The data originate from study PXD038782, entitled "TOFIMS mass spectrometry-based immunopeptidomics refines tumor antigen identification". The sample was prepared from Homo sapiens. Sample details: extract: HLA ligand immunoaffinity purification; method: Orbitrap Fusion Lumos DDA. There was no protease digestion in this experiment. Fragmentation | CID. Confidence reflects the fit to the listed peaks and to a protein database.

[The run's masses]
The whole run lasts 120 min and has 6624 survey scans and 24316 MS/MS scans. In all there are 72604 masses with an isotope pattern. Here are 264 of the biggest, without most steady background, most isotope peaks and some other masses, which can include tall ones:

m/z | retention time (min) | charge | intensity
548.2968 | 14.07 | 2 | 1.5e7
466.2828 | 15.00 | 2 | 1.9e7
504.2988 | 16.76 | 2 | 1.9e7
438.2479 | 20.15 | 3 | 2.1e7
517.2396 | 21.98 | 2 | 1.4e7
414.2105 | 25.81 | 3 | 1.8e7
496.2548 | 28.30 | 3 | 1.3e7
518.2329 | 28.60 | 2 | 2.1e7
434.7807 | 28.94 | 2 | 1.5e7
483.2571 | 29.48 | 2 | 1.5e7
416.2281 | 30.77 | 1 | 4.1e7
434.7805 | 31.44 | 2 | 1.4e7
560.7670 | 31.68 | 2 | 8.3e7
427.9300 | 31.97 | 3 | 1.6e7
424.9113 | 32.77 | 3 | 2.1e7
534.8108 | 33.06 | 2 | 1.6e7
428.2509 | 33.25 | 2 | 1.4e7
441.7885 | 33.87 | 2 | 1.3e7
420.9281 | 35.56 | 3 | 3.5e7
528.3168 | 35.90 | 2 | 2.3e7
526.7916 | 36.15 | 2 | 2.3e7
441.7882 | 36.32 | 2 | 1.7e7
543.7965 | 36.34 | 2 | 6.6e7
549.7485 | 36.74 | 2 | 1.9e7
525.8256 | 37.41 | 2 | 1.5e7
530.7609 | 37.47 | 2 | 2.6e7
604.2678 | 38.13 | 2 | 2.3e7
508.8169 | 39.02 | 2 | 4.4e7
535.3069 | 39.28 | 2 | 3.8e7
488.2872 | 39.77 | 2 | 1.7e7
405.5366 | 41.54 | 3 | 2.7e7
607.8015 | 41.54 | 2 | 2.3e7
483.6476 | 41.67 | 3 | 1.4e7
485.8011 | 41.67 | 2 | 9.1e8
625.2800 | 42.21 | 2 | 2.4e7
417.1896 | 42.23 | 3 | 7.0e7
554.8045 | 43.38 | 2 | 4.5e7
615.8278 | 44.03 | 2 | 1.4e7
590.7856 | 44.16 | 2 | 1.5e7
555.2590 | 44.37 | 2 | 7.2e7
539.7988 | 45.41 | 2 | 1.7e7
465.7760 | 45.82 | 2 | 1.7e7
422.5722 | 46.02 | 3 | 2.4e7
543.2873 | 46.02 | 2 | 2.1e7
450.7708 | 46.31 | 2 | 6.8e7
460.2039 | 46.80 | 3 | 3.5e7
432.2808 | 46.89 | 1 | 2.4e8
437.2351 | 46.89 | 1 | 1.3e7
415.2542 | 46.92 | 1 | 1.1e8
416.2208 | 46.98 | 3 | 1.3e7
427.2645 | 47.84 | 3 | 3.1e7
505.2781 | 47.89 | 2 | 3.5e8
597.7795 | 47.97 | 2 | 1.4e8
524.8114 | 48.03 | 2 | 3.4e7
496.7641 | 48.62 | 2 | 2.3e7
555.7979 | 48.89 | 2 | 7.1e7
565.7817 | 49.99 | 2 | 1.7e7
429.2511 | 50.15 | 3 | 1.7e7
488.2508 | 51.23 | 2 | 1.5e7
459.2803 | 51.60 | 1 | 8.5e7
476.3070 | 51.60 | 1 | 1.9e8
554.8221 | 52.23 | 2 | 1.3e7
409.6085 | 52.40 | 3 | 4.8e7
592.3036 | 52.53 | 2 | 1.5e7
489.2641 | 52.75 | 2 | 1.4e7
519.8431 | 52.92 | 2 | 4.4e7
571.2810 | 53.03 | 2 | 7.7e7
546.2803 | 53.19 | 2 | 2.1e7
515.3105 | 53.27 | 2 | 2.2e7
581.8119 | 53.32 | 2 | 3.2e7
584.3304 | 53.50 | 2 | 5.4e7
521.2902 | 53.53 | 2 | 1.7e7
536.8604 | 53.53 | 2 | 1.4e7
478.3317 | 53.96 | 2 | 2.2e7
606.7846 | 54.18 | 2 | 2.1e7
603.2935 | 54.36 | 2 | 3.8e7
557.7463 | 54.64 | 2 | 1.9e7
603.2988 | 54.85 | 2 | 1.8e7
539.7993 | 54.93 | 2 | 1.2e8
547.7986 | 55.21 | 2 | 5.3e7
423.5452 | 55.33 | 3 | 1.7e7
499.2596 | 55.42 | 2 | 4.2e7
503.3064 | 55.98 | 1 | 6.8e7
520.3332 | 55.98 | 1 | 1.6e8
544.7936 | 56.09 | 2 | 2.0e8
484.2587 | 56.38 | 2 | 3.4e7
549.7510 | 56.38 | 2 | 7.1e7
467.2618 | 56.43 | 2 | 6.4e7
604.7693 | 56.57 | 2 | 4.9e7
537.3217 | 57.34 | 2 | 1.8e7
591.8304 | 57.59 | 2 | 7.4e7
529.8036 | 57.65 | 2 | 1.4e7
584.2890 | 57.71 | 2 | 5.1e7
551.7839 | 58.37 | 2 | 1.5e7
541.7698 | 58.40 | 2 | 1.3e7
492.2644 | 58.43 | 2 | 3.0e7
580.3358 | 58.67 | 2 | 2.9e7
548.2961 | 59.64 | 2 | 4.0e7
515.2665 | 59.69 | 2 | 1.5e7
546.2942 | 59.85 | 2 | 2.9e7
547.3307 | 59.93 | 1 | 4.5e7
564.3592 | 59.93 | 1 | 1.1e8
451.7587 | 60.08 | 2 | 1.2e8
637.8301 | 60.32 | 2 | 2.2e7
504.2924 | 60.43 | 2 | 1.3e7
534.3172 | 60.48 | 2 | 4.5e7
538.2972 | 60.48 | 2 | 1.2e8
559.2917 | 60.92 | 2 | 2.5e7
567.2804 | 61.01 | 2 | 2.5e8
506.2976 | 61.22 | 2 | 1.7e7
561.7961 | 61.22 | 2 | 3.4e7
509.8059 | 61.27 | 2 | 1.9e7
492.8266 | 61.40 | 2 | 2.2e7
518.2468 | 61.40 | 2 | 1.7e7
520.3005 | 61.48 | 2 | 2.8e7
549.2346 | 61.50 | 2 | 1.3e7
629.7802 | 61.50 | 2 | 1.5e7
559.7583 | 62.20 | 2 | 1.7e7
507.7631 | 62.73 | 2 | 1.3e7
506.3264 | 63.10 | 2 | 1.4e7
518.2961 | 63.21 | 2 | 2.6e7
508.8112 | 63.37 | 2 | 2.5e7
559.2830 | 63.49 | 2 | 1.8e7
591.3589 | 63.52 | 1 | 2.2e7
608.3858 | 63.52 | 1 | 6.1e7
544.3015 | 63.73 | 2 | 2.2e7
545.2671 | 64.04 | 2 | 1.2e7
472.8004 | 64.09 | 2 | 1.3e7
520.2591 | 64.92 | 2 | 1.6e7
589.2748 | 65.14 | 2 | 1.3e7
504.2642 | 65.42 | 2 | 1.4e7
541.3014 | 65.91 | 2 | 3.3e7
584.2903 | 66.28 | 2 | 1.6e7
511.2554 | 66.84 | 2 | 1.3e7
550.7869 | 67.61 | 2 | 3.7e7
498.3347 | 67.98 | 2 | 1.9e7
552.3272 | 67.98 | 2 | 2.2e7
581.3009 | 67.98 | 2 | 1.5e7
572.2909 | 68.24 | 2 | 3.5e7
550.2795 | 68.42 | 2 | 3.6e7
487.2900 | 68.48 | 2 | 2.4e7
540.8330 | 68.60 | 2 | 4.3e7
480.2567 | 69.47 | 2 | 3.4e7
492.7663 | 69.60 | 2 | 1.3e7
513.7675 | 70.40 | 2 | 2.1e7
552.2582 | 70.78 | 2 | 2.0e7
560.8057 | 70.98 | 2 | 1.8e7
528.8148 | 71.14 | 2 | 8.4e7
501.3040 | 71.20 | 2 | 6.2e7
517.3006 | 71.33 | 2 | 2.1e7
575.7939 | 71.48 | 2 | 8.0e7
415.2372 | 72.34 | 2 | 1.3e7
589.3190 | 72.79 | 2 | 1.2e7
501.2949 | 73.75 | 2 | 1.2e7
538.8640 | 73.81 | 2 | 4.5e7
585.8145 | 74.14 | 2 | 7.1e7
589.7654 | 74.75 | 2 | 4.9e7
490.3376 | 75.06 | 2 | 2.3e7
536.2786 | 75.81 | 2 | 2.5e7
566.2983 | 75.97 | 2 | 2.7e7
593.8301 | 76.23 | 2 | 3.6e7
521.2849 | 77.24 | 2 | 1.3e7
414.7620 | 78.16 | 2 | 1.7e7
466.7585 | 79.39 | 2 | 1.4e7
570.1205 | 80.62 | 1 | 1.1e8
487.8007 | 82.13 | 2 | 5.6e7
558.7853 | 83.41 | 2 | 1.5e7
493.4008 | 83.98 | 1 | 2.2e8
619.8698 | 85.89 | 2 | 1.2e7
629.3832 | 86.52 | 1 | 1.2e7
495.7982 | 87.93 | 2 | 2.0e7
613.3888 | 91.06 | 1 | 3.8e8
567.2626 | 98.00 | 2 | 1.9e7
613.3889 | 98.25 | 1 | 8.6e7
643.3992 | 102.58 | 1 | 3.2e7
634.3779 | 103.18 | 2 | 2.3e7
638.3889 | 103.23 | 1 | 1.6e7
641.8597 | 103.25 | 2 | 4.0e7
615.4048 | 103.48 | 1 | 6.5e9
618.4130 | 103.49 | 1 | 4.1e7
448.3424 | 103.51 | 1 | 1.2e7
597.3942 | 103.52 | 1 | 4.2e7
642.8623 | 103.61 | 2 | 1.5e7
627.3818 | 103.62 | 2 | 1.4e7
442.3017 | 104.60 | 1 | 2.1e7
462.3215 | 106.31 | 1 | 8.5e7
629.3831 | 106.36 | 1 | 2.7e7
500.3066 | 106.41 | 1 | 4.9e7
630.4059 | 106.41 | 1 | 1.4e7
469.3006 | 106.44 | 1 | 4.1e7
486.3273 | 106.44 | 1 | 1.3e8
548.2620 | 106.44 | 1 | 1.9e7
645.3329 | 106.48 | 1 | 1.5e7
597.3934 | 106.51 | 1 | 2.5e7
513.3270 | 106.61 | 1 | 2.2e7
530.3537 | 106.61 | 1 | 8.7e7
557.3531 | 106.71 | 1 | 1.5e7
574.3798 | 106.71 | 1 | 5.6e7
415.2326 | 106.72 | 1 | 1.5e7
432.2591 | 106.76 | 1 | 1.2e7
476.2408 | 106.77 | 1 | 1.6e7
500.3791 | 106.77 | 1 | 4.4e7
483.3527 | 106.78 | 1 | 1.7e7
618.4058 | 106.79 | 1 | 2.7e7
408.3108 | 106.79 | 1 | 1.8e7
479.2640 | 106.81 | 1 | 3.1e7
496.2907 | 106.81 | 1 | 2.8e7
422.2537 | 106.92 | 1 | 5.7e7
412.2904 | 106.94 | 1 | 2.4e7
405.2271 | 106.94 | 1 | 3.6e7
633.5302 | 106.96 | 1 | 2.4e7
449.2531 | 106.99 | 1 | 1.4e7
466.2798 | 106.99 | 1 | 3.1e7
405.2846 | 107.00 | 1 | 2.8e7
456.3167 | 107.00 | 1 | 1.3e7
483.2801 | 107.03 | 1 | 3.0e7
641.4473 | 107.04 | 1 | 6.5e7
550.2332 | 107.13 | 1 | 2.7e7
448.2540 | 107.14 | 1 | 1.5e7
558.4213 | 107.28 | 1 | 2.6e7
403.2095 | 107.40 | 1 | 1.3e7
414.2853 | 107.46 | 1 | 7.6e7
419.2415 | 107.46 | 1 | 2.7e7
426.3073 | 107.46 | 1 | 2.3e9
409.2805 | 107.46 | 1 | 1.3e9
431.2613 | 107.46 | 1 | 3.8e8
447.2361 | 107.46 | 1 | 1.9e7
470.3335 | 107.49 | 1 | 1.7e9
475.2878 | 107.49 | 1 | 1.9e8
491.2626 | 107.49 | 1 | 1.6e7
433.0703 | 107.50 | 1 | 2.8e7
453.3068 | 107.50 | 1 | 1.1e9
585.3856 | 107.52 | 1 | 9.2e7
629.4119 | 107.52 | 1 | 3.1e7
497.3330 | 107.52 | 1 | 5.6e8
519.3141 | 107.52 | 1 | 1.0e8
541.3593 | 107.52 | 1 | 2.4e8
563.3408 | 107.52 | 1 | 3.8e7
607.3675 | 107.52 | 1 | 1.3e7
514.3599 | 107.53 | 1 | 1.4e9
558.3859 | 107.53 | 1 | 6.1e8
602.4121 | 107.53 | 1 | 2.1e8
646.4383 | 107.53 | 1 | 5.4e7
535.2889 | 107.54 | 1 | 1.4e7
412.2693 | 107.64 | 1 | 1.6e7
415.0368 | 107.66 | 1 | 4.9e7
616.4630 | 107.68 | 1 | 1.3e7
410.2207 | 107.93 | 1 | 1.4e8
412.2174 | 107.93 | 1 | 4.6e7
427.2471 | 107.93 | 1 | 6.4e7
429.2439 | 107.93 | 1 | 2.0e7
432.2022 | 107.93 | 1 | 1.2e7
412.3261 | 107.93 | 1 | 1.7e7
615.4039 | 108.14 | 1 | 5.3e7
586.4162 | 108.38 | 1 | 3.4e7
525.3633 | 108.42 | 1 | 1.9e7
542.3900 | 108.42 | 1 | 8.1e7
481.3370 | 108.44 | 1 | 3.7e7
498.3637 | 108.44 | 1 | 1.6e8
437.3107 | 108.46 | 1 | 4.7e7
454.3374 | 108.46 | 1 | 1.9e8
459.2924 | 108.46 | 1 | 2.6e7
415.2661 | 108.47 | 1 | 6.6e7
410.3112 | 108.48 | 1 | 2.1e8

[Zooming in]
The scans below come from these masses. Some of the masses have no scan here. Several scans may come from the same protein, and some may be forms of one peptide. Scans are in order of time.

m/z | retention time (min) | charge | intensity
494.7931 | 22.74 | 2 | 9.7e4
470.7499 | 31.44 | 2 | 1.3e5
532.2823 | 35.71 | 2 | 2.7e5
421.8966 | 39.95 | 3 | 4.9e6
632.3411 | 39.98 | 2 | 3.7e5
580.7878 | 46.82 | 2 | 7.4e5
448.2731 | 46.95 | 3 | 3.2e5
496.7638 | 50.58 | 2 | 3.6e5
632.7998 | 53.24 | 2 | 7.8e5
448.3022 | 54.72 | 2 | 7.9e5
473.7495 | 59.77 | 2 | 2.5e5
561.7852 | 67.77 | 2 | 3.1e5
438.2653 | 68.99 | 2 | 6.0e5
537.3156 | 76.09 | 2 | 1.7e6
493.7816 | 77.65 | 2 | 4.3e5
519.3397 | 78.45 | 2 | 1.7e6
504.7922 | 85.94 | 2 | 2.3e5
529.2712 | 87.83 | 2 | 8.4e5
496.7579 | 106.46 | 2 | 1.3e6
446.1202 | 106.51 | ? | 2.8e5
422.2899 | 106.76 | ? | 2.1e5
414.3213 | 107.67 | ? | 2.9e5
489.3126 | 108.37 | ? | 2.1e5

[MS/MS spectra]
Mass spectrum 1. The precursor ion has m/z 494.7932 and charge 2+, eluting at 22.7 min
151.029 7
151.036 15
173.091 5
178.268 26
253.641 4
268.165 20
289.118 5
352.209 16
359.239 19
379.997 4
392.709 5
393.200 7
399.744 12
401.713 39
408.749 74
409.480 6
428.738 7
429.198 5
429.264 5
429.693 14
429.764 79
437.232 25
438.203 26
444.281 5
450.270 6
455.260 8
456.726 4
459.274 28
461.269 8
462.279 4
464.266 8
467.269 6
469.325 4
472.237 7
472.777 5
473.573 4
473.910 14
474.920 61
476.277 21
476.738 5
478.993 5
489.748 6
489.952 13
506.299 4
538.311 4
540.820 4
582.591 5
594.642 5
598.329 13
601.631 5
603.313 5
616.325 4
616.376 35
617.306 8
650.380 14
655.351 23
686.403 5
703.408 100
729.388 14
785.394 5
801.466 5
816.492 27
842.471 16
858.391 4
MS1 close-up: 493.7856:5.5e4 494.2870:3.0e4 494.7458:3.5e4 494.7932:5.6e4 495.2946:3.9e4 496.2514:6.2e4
Likeliest peptide: ATLSEARLK 95%
Peak assignments:
173.09,b2
268.17,b3-H2O
352.21,y6++
399.74,y7-H2O++
408.75,y7++
450.27,y8-H2O++
459.27,y8++
469.33,y4-H2O
616.38,y5
703.41,y6
729.39,b7
816.49,y7
842.47,b8

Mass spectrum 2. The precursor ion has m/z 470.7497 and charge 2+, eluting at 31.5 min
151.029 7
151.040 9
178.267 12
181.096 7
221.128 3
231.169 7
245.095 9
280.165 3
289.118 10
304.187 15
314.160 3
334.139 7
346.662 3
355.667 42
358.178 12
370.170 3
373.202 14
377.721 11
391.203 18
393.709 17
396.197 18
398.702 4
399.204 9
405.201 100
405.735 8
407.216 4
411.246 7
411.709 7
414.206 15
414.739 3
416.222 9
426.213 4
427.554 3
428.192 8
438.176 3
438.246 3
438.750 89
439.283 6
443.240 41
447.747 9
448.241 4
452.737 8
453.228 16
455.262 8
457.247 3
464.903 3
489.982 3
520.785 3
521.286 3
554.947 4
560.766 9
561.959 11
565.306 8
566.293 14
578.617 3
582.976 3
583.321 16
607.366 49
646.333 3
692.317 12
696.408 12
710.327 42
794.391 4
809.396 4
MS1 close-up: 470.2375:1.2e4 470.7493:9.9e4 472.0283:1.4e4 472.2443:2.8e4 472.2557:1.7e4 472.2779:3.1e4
Likeliest peptide: M[Oxidation]PIQSHVI 99%
Peak assignments:
181.10,b2-CH4SO
231.17,y2
245.10,b2
346.66,b6-H2O++
355.67,b6++
358.18,b3
396.20,b7-H2O++
405.20,b7++
438.75,p-CH4SO++
455.26,y4
565.31,y5-H2O
566.29,y5-NH3
583.32,y5
646.33,b6-CH4SO
692.32,b6-H2O
696.41,y6
710.33,b6
809.40,b7

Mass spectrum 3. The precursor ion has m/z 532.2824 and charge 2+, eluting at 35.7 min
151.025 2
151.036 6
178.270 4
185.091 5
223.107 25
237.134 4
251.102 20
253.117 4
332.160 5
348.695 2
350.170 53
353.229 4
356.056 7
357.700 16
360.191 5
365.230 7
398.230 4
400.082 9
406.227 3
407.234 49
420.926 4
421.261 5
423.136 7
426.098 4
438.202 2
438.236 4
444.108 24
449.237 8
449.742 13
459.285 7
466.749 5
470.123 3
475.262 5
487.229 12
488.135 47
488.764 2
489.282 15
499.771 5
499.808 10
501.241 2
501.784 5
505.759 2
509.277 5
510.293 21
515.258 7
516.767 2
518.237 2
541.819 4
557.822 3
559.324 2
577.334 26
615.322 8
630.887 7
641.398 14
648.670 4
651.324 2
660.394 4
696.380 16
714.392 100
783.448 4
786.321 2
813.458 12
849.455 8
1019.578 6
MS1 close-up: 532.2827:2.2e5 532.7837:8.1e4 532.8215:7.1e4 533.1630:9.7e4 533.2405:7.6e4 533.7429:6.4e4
Likeliest peptide: SYVHKVPSF 99%
Peak assignments:
185.09,PS internal
223.11,a2
237.13,VH internal
251.10,b2
253.12,y2
332.16,b3-H2O
348.70,b6-H2O++
350.17,b3
357.70,b6++
365.23,VHK internal
398.23,y7-H2O++
406.23,b7++
407.23,y7++
449.24,y4
449.74,b8++
487.23,b4
488.76,y8++
559.32,y5-H2O
577.33,y5
615.32,b5
696.38,b6-H2O
714.39,b6
813.46,y7

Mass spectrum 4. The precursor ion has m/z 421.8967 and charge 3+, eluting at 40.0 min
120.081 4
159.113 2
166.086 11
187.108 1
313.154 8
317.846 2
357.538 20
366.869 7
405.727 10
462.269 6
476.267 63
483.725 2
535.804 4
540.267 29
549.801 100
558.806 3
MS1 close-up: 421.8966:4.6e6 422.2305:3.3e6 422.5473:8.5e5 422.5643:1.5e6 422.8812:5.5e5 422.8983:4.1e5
Likeliest peptide: RYRPQHIFF 90%
Peak assignments:
120.08,immonium F
166.09,y1
313.15,y2
476.27,b3
549.80,b8++

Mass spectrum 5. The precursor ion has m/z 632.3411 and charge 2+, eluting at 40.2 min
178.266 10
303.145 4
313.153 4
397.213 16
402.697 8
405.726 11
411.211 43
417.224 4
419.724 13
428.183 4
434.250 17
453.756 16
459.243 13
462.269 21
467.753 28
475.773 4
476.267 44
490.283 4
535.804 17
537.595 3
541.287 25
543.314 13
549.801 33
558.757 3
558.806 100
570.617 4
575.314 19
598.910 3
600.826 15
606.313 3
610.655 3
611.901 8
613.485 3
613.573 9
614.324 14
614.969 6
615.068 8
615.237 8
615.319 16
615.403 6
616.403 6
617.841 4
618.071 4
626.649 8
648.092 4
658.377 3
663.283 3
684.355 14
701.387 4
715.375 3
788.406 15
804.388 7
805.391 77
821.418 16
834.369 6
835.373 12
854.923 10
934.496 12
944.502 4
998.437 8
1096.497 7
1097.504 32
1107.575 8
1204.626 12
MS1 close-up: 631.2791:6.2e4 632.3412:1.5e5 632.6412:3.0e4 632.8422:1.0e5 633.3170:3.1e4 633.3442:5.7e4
Same neutral mass as scan 4, at another charge and at about the same time. The peaks in common include that scan's b3, b8++ and y2.
Likeliest peptide: RYRPQHIFF 99%
Peak assignments:
303.15,b2-NH3
313.15,y2
411.21,b6-NH3++
417.22,YRP internal
419.72,b6++
459.24,b3-NH3
467.75,b7-NH3++
476.27,b3
541.29,b8-NH3++
549.80,b8++
684.36,b5-NH3
701.39,b5
788.41,y6
821.42,b6-NH3
934.50,b7-NH3
944.50,y7
1107.58,y8

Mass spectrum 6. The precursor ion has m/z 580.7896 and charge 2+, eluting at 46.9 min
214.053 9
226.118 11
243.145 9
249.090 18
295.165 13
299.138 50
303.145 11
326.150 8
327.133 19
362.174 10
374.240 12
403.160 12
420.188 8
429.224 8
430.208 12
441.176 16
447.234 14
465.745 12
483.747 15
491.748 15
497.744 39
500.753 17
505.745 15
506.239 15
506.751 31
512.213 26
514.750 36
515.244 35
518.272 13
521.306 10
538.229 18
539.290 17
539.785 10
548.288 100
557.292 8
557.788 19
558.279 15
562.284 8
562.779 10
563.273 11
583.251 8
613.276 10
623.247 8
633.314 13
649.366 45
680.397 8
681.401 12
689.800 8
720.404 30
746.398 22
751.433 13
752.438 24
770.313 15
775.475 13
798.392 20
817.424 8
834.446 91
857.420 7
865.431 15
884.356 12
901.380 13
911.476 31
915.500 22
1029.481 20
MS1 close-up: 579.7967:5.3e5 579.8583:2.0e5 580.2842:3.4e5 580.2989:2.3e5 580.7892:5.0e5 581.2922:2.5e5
Likeliest peptide: YYNAAGFNKL 99%
Peak assignments:
299.14,a2
327.13,b2
374.24,y3
420.19,YNAA internal
441.18,b3
447.23,GFNK internal
506.24,b9-H2O++
512.21,b4
515.24,b9++
521.31,y4
583.25,b5
623.25,b6-NH3
649.37,y6
720.40,y7
770.31,b7-NH3
817.42,y8-NH3
834.45,y8
884.36,b8-NH3
901.38,b8
1029.48,b9
Likely also present: TM[Oxidation]LGKFYHF [z=2] - b2 249.09, y2 303.15, b3 362.17, y4 613.28, y6 798.39, b7 857.42, y7 911.48

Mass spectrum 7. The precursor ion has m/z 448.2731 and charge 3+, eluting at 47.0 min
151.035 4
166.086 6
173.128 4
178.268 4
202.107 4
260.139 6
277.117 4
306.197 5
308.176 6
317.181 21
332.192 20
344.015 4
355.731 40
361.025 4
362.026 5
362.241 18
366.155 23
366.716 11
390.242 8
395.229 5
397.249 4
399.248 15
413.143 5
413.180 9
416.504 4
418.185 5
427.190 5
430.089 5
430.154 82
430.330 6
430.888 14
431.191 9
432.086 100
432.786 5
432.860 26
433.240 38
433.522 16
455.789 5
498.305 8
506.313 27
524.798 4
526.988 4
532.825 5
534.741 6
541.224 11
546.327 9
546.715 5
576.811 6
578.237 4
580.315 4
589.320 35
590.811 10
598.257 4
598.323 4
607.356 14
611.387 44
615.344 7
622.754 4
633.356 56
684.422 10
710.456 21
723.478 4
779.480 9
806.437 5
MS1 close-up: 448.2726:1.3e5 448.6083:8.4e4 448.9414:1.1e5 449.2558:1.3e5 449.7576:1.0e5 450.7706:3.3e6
Likeliest peptide: RVLELVSITANK 99%
Peak assignments:
306.20,b5++
308.18,y6-H2O++
317.18,y6++
332.19,y3
355.73,b6++
366.72,y7++
390.24,b7-H2O++
399.25,b7++
433.24,y4
455.79,b8++
498.31,b4
506.31,b9++
532.83,b10-H2O++
546.33,y5
611.39,b5
615.34,y6-H2O
633.36,y6
710.46,b6
779.48,b7-H2O

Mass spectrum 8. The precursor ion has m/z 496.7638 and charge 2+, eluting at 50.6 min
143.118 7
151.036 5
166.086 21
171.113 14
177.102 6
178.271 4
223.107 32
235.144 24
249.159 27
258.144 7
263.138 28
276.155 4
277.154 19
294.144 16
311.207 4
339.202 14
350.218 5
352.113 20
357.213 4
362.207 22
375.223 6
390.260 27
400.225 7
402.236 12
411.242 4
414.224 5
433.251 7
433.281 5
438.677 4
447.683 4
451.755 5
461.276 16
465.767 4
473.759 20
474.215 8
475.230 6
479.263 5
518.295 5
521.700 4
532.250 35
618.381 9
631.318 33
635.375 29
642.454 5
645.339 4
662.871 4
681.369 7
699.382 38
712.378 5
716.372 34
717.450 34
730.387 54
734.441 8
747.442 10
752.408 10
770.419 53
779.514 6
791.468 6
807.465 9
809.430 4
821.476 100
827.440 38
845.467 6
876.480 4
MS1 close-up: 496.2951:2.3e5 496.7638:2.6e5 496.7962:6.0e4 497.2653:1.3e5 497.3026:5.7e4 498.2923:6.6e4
Likeliest peptide: LYAHTIAGF 99%
Peak assignments:
166.09,y1
223.11,y2
249.16,a2
277.15,b2
294.14,y3
414.22,b8++
645.34,y6
681.37,b6-H2O
699.38,b6
716.37,y7
752.41,b7-H2O
770.42,b7
809.43,b8-H2O
827.44,b8
Likely also present: AVSVFLVEK [z=2] - b2 171.11, b3 258.14, y2 276.16, b4 357.21, y3 375.22, y5 635.38, y6 734.44, y7 821.48

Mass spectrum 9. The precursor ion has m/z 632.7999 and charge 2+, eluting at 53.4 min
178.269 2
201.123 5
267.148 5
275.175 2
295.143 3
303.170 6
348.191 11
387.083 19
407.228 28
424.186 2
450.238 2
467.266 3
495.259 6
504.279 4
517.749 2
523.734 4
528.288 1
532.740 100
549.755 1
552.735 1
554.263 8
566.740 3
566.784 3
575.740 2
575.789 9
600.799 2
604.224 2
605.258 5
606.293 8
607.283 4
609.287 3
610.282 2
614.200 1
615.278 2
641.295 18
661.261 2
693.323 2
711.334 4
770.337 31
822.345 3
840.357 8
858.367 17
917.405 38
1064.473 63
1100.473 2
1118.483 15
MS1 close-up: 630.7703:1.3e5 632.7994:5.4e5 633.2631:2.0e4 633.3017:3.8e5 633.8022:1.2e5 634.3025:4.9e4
Likeliest peptide: SIFFESM[Oxidation]PYK 99%
Peak assignments:
201.12,b2
267.15,FF-CO internal
295.14,FF internal
348.19,b3
407.23,y3
424.19,FFE internal
467.27,a4
495.26,b4
523.73,y8-H2O++
532.74,y8++
554.26,y4
600.80,p-CH4SO++
606.29,b5-H2O
641.30,y5
693.32,b6-H2O
711.33,b6
770.34,y6
840.36,b7-H2O
858.37,b7
917.41,y7
1064.47,y8
1100.47,b9-H2O
1118.48,b9

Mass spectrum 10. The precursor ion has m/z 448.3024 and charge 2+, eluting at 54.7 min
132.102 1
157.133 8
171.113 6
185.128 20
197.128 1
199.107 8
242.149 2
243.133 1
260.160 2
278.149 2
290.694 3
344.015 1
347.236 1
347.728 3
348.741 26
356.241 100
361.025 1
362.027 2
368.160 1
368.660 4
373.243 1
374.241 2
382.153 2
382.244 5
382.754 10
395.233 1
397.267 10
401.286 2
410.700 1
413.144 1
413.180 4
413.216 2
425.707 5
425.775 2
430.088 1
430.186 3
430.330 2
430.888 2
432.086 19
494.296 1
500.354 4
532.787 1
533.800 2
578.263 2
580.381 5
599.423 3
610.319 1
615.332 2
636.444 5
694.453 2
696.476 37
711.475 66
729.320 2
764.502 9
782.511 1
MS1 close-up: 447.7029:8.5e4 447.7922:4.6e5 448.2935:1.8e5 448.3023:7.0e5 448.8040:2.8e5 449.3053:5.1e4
Likeliest peptide: IAPKILQL 50%; alternatively IAPKLLQI 50%
Mass alone cannot separate the I and L versions.
Peak assignments for the leading candidate:
132.10,y1
157.13,a2
185.13,b2
197.13,b4-NH3++
242.15,y2-H2O
243.13,y2-NH3
260.16,y2
347.73,y6-NH3++
356.24,y6++
373.24,y3
374.24,b7-NH3++
382.75,b7++
580.38,PKILQ internal
636.44,b6
694.45,y6-NH3
711.48,y6
764.50,b7
782.51,y7
Likely also present: TPPVVLRL [z=2] - b2 199.11, y3 401.29, b5 494.30, y4 500.35, y5 599.42, y6 696.48

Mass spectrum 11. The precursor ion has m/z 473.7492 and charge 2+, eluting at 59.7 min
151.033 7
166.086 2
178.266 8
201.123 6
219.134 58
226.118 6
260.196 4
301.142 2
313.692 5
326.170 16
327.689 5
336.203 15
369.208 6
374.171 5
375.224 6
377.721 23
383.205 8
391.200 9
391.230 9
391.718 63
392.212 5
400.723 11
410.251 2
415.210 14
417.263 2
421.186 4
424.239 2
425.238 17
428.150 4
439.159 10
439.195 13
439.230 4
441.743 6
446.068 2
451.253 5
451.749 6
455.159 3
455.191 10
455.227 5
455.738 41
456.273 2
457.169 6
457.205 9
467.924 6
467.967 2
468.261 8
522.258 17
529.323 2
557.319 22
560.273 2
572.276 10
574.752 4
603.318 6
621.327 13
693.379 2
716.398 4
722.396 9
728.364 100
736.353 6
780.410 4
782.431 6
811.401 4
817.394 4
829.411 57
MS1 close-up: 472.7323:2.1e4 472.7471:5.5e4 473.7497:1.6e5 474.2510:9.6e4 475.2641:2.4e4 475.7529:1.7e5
Likeliest peptide: DPIVM[Oxidation]GVTV 99%
Peak assignments:
201.12,y2-H2O
219.13,y2
326.17,b3
375.22,y4
425.24,b4
522.26,y5
572.28,b5
603.32,y6-H2O
621.33,y6
716.40,y7-H2O
728.36,b7
811.40,b8-H2O
829.41,b8

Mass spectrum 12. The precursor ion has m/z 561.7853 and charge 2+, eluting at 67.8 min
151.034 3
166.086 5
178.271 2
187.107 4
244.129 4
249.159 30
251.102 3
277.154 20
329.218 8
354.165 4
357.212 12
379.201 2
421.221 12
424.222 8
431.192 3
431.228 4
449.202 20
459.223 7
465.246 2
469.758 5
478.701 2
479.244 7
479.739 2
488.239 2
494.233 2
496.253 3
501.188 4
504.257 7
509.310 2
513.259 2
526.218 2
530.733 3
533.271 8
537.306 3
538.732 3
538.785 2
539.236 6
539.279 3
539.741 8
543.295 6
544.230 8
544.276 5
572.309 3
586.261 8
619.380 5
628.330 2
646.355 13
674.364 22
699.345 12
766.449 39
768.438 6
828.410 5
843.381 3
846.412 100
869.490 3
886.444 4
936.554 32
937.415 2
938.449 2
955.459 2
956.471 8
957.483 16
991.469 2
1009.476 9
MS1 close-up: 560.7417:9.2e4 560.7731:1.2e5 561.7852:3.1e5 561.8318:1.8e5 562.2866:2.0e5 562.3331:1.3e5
Likeliest peptide: IYFLHPDAF 99%
Peak assignments:
166.09,y1
249.16,a2
277.15,b2
424.22,b3
431.19,y4-H2O
449.20,y4
479.24,b8++
509.31,a4
537.31,b4
586.26,y5
674.36,b5
699.35,y6
846.41,y7
886.44,b7
957.48,b8
991.47,y8-H2O
1009.48,y8

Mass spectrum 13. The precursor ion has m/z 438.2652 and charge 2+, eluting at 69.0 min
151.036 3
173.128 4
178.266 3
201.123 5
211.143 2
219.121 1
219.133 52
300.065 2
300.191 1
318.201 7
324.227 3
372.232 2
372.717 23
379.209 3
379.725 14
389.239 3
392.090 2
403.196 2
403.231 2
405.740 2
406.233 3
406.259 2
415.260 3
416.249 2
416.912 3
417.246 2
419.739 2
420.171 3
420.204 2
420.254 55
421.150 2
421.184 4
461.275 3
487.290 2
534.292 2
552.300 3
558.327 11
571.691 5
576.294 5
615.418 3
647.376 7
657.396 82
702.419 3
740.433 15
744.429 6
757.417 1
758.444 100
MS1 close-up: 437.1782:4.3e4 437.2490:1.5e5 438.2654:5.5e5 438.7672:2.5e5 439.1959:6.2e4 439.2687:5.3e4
Likeliest peptide: LPIYAVTV 99%
Peak assignments:
201.12,y2-H2O
211.14,b2
219.13,y2
300.19,y3-H2O
318.20,y3
324.23,b3
389.24,y4
487.29,b4
534.29,y5-H2O
552.30,y5
558.33,b5
647.38,y6-H2O
657.40,b6
740.43,b7-H2O
744.43,y7-H2O
758.44,b7

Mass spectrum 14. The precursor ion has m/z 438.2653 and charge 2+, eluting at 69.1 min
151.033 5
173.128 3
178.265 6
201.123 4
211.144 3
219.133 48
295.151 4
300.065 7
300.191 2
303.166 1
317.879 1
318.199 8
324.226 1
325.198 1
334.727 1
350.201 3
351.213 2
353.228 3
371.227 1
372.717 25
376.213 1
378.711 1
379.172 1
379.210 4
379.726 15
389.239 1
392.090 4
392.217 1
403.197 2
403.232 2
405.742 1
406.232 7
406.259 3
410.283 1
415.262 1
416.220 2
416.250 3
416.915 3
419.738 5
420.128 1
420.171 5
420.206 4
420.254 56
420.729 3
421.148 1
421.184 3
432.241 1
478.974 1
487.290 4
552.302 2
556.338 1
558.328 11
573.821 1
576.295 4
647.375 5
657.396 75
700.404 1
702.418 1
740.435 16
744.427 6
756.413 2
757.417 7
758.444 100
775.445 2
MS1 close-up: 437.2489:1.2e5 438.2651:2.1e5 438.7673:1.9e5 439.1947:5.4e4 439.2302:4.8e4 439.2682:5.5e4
The same precursor as scan 13 and at about the same time. The peaks in common include scan 13's b4, b5, b6, b7, y2, y3, y4 and y5.
Likeliest peptide: LPIYAVTV 99%
Peak assignments:
201.12,y2-H2O
211.14,b2
219.13,y2
300.19,y3-H2O
318.20,y3
324.23,b3
371.23,y4-H2O
389.24,y4
487.29,b4
552.30,y5
558.33,b5
647.38,y6-H2O
657.40,b6
740.44,b7-H2O
744.43,y7-H2O
758.44,b7

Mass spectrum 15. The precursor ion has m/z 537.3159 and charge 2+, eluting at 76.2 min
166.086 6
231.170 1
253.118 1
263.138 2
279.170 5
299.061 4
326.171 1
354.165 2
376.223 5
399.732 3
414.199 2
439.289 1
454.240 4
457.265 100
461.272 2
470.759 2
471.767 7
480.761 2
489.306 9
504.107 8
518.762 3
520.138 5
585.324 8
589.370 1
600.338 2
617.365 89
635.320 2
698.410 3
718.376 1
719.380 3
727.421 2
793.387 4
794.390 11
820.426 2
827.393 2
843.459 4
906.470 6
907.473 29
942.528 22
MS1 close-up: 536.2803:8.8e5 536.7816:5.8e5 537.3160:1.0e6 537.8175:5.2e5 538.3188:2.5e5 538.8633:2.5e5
Likeliest peptide: VYILQPEVI 99%
Peak assignments:
231.17,y2
263.14,b2
326.17,PEV internal
376.22,b3
457.27,y4
489.31,b4
585.32,y5
589.37,a5
600.34,b5-NH3
617.37,b5
698.41,y6
843.46,b7
942.53,b8

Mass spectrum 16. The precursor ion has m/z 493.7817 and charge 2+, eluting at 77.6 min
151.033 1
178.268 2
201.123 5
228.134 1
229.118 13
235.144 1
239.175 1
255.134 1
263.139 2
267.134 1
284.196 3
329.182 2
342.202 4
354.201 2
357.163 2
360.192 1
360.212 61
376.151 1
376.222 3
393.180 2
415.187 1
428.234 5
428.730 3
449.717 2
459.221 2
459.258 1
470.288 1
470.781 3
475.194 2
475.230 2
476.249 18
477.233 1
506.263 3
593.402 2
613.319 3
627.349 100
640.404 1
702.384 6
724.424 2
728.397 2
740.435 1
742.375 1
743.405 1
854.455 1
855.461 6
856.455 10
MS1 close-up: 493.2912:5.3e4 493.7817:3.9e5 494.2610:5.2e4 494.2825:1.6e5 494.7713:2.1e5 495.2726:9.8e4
Likeliest peptide: VYPPGIDLI 98%
Peak assignments:
201.12,ID-CO internal
229.12,ID internal
235.14,a2
263.14,b2
342.20,y3-H2O
360.19,b3
360.21,y3
627.35,b6
724.42,y7
742.38,b7
855.46,b8

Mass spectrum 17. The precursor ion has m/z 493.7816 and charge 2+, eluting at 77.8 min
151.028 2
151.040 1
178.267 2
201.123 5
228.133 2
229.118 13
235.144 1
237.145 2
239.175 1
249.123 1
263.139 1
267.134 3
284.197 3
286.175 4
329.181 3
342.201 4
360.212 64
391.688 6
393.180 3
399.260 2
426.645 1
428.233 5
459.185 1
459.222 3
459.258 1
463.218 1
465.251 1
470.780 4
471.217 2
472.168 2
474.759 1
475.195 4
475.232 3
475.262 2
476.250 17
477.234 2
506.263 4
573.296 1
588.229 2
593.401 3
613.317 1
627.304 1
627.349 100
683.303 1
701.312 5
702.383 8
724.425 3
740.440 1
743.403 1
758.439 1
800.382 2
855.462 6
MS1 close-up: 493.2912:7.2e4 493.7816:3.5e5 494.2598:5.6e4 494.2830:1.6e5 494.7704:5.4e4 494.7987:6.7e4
Same precursor as scan 16 and at about the same time. The peaks in common include scan 16's b2, b6, b8, y3 and y7.
Likeliest peptide: VYPPGIDLI 75%
Peak assignments:
201.12,ID-CO internal
229.12,ID internal
235.14,a2
263.14,b2
342.20,y3-H2O
360.21,y3
627.35,b6
724.43,y7
855.46,b8

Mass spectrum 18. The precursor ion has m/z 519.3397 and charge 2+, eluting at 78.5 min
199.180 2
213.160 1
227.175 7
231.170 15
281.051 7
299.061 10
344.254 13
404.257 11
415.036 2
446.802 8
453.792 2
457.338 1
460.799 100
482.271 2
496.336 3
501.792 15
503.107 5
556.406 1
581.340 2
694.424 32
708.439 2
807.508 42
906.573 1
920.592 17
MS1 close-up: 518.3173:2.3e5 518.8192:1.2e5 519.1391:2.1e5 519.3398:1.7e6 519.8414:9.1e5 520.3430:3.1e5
Likeliest peptide: DPLRVIILV 80%; alternatively IDPRVIILV 15%
More than one sequence is compatible with the scan.
Peak assignments for the leading candidate:
199.18,II-CO internal
213.16,y2-H2O
227.18,II internal
231.17,y2
344.25,y3
404.26,b7++
457.34,y4
460.80,b8++
482.27,b4
556.41,y5
581.34,b5
694.42,b6
807.51,b7
920.59,b8

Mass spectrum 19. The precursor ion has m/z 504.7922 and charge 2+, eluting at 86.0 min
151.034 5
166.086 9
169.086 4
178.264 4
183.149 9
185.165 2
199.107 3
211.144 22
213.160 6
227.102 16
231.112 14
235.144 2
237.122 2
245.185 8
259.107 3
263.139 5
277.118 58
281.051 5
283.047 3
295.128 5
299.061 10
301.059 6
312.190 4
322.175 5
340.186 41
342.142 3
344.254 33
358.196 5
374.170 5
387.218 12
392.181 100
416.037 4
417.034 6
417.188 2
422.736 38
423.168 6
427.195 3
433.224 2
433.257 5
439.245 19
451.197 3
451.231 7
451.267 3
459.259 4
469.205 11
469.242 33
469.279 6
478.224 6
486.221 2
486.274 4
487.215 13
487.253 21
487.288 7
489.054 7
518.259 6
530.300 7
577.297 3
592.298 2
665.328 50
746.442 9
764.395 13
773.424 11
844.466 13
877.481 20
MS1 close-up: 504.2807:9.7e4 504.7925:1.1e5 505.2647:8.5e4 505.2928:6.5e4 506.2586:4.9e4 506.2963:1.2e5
Likeliest peptide: VYPSAFVLI 98%
Peak assignments:
235.14,a2
245.19,y2
263.14,b2
344.25,y3
518.26,b5
665.33,b6
746.44,y7
764.40,b7
877.48,b8

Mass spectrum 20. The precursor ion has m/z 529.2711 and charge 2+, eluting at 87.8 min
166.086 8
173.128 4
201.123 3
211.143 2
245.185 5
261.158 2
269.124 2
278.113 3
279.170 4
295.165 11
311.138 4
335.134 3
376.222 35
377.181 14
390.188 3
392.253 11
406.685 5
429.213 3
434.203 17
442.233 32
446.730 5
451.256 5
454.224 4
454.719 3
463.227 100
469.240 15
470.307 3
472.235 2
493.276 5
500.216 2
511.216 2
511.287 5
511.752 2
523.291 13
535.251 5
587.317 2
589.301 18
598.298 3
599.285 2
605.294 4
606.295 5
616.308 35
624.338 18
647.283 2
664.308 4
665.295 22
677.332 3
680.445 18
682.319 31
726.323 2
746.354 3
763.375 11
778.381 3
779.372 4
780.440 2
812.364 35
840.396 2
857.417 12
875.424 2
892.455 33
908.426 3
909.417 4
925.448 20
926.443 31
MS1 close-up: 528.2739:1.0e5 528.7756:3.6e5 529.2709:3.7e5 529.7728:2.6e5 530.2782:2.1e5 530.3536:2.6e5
Likeliest peptide: NYGVTFPIF 99%
Peak assignments:
166.09,y1
261.16,y2-H2O
278.11,b2
279.17,y2
335.13,b3
376.22,y3
434.20,b4
523.29,y4
535.25,b5
624.34,y5
664.31,b6-H2O
665.30,b6-NH3
682.32,b6
779.37,b7
875.42,b8-NH3
892.46,b8

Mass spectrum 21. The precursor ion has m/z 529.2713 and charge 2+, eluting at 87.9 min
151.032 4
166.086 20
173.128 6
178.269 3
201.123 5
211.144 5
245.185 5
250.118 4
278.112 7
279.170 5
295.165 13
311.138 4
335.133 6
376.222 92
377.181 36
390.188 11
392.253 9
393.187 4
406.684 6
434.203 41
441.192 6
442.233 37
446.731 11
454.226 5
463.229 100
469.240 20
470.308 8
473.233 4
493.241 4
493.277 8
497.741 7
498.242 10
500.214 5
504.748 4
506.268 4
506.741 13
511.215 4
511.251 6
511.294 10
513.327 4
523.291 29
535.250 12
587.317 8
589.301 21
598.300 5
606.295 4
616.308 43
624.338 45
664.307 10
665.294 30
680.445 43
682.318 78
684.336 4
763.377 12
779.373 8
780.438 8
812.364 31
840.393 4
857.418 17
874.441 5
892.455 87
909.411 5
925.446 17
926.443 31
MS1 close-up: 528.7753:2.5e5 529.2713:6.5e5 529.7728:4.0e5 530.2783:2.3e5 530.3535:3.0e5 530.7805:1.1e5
Same precursor as scan 20 and at about the same time. Shared peaks include scan 20's b6, b7, b8, y1, y2, y3, y4 and y5.
Likeliest peptide: NYGVTFPIF 99%
Peak assignments:
166.09,y1
173.13,VT-CO internal
201.12,VT internal
211.14,PI internal
250.12,a2
278.11,b2
279.17,y2
335.13,b3
376.22,y3
434.20,b4
523.29,y4
535.25,b5
624.34,y5
664.31,b6-H2O
665.29,b6-NH3
682.32,b6
779.37,b7
874.44,b8-H2O
892.46,b8

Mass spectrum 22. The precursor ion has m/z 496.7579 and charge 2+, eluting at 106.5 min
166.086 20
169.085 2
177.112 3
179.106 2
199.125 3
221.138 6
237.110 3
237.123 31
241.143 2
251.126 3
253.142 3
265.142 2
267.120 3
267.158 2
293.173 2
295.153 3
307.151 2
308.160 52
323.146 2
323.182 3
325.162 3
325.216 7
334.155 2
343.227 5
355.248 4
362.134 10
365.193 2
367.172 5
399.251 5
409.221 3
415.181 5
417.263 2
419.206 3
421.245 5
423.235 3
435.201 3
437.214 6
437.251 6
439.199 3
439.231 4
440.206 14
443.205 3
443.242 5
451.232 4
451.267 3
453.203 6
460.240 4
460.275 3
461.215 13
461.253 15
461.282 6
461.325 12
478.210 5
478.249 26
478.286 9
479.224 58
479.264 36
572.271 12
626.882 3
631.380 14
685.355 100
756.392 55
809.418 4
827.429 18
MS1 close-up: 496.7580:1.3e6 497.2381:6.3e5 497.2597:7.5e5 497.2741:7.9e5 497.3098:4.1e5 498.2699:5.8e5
Likeliest peptide: [Gln->pyro-Glu]-QYSPLLAAF 99%
Peak assignments:
166.09,y1
237.12,y2
308.16,y3
362.13,b3
421.25,y4
572.27,b5
631.38,y6
685.36,b6
756.39,b7
809.42,b8-H2O
827.43,b8

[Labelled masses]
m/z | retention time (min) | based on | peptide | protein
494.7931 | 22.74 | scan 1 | ATLSEARLK | CMIP
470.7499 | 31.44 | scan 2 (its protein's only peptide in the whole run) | M[Oxidation]PIQSHVI | ATF7 (rests on one peptide)
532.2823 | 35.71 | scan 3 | SYVHKVPSF | MED13L
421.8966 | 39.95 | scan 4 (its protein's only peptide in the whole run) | RYRPQHIFF | CYB561 (rests on one peptide)
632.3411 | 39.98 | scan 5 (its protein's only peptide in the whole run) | RYRPQHIFF | CYB561 (rests on one peptide)
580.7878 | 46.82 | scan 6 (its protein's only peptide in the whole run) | YYNAAGFNKL | UQCRB (rests on one peptide)
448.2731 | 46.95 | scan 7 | RVLELVSITANK | SHMT2
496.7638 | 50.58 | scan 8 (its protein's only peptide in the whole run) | LYAHTIAGF | CTDP1 (rests on one peptide)
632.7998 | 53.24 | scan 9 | SIFFESM[Oxidation]PYK | SHMT2 (or a close relative)
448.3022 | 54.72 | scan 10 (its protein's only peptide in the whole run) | IAPKILQL (I or L uncertain) | RASGEF1B (or a close relative) (rests on one peptide)
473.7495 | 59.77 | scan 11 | DPIVM[Oxidation]GVTV | EIF5B
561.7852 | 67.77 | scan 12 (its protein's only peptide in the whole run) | IYFLHPDAF | TLR5 (rests on one peptide)
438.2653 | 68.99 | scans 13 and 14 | LPIYAVTV | APH1A
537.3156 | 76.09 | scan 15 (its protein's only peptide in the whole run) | VYILQPEVI | CPLANE1 (rests on one peptide)
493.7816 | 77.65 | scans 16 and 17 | VYPPGIDLI | DIP2C
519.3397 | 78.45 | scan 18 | DPLRVIILV (uncertain) | APH1A, if the peptide is right
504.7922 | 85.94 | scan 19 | VYPSAFVLI | MED13L
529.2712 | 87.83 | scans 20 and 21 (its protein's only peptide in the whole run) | NYGVTFPIF | GPX8 (rests on one peptide)
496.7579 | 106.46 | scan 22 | [Gln->pyro-Glu]-QYSPLLAAF | BZW1
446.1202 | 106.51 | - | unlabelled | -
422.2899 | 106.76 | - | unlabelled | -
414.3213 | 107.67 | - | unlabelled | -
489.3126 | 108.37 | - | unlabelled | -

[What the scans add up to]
- Scans 3 and 19: 2 peptides of Mediator of RNA polymerase II transcription subunit 13-like (MED13L, Q71F56). These scans cover residues 279-287 and 933-941 of its 2210 residues.
- Scans 7 and 9: 2 peptides of Serine hydroxymethyltransferase, mitochondrial (SHMT2, P34897). These scans cover residues 187-196 and 398-409 of its 504 residues. 1 of the peptides could also come from a close relative.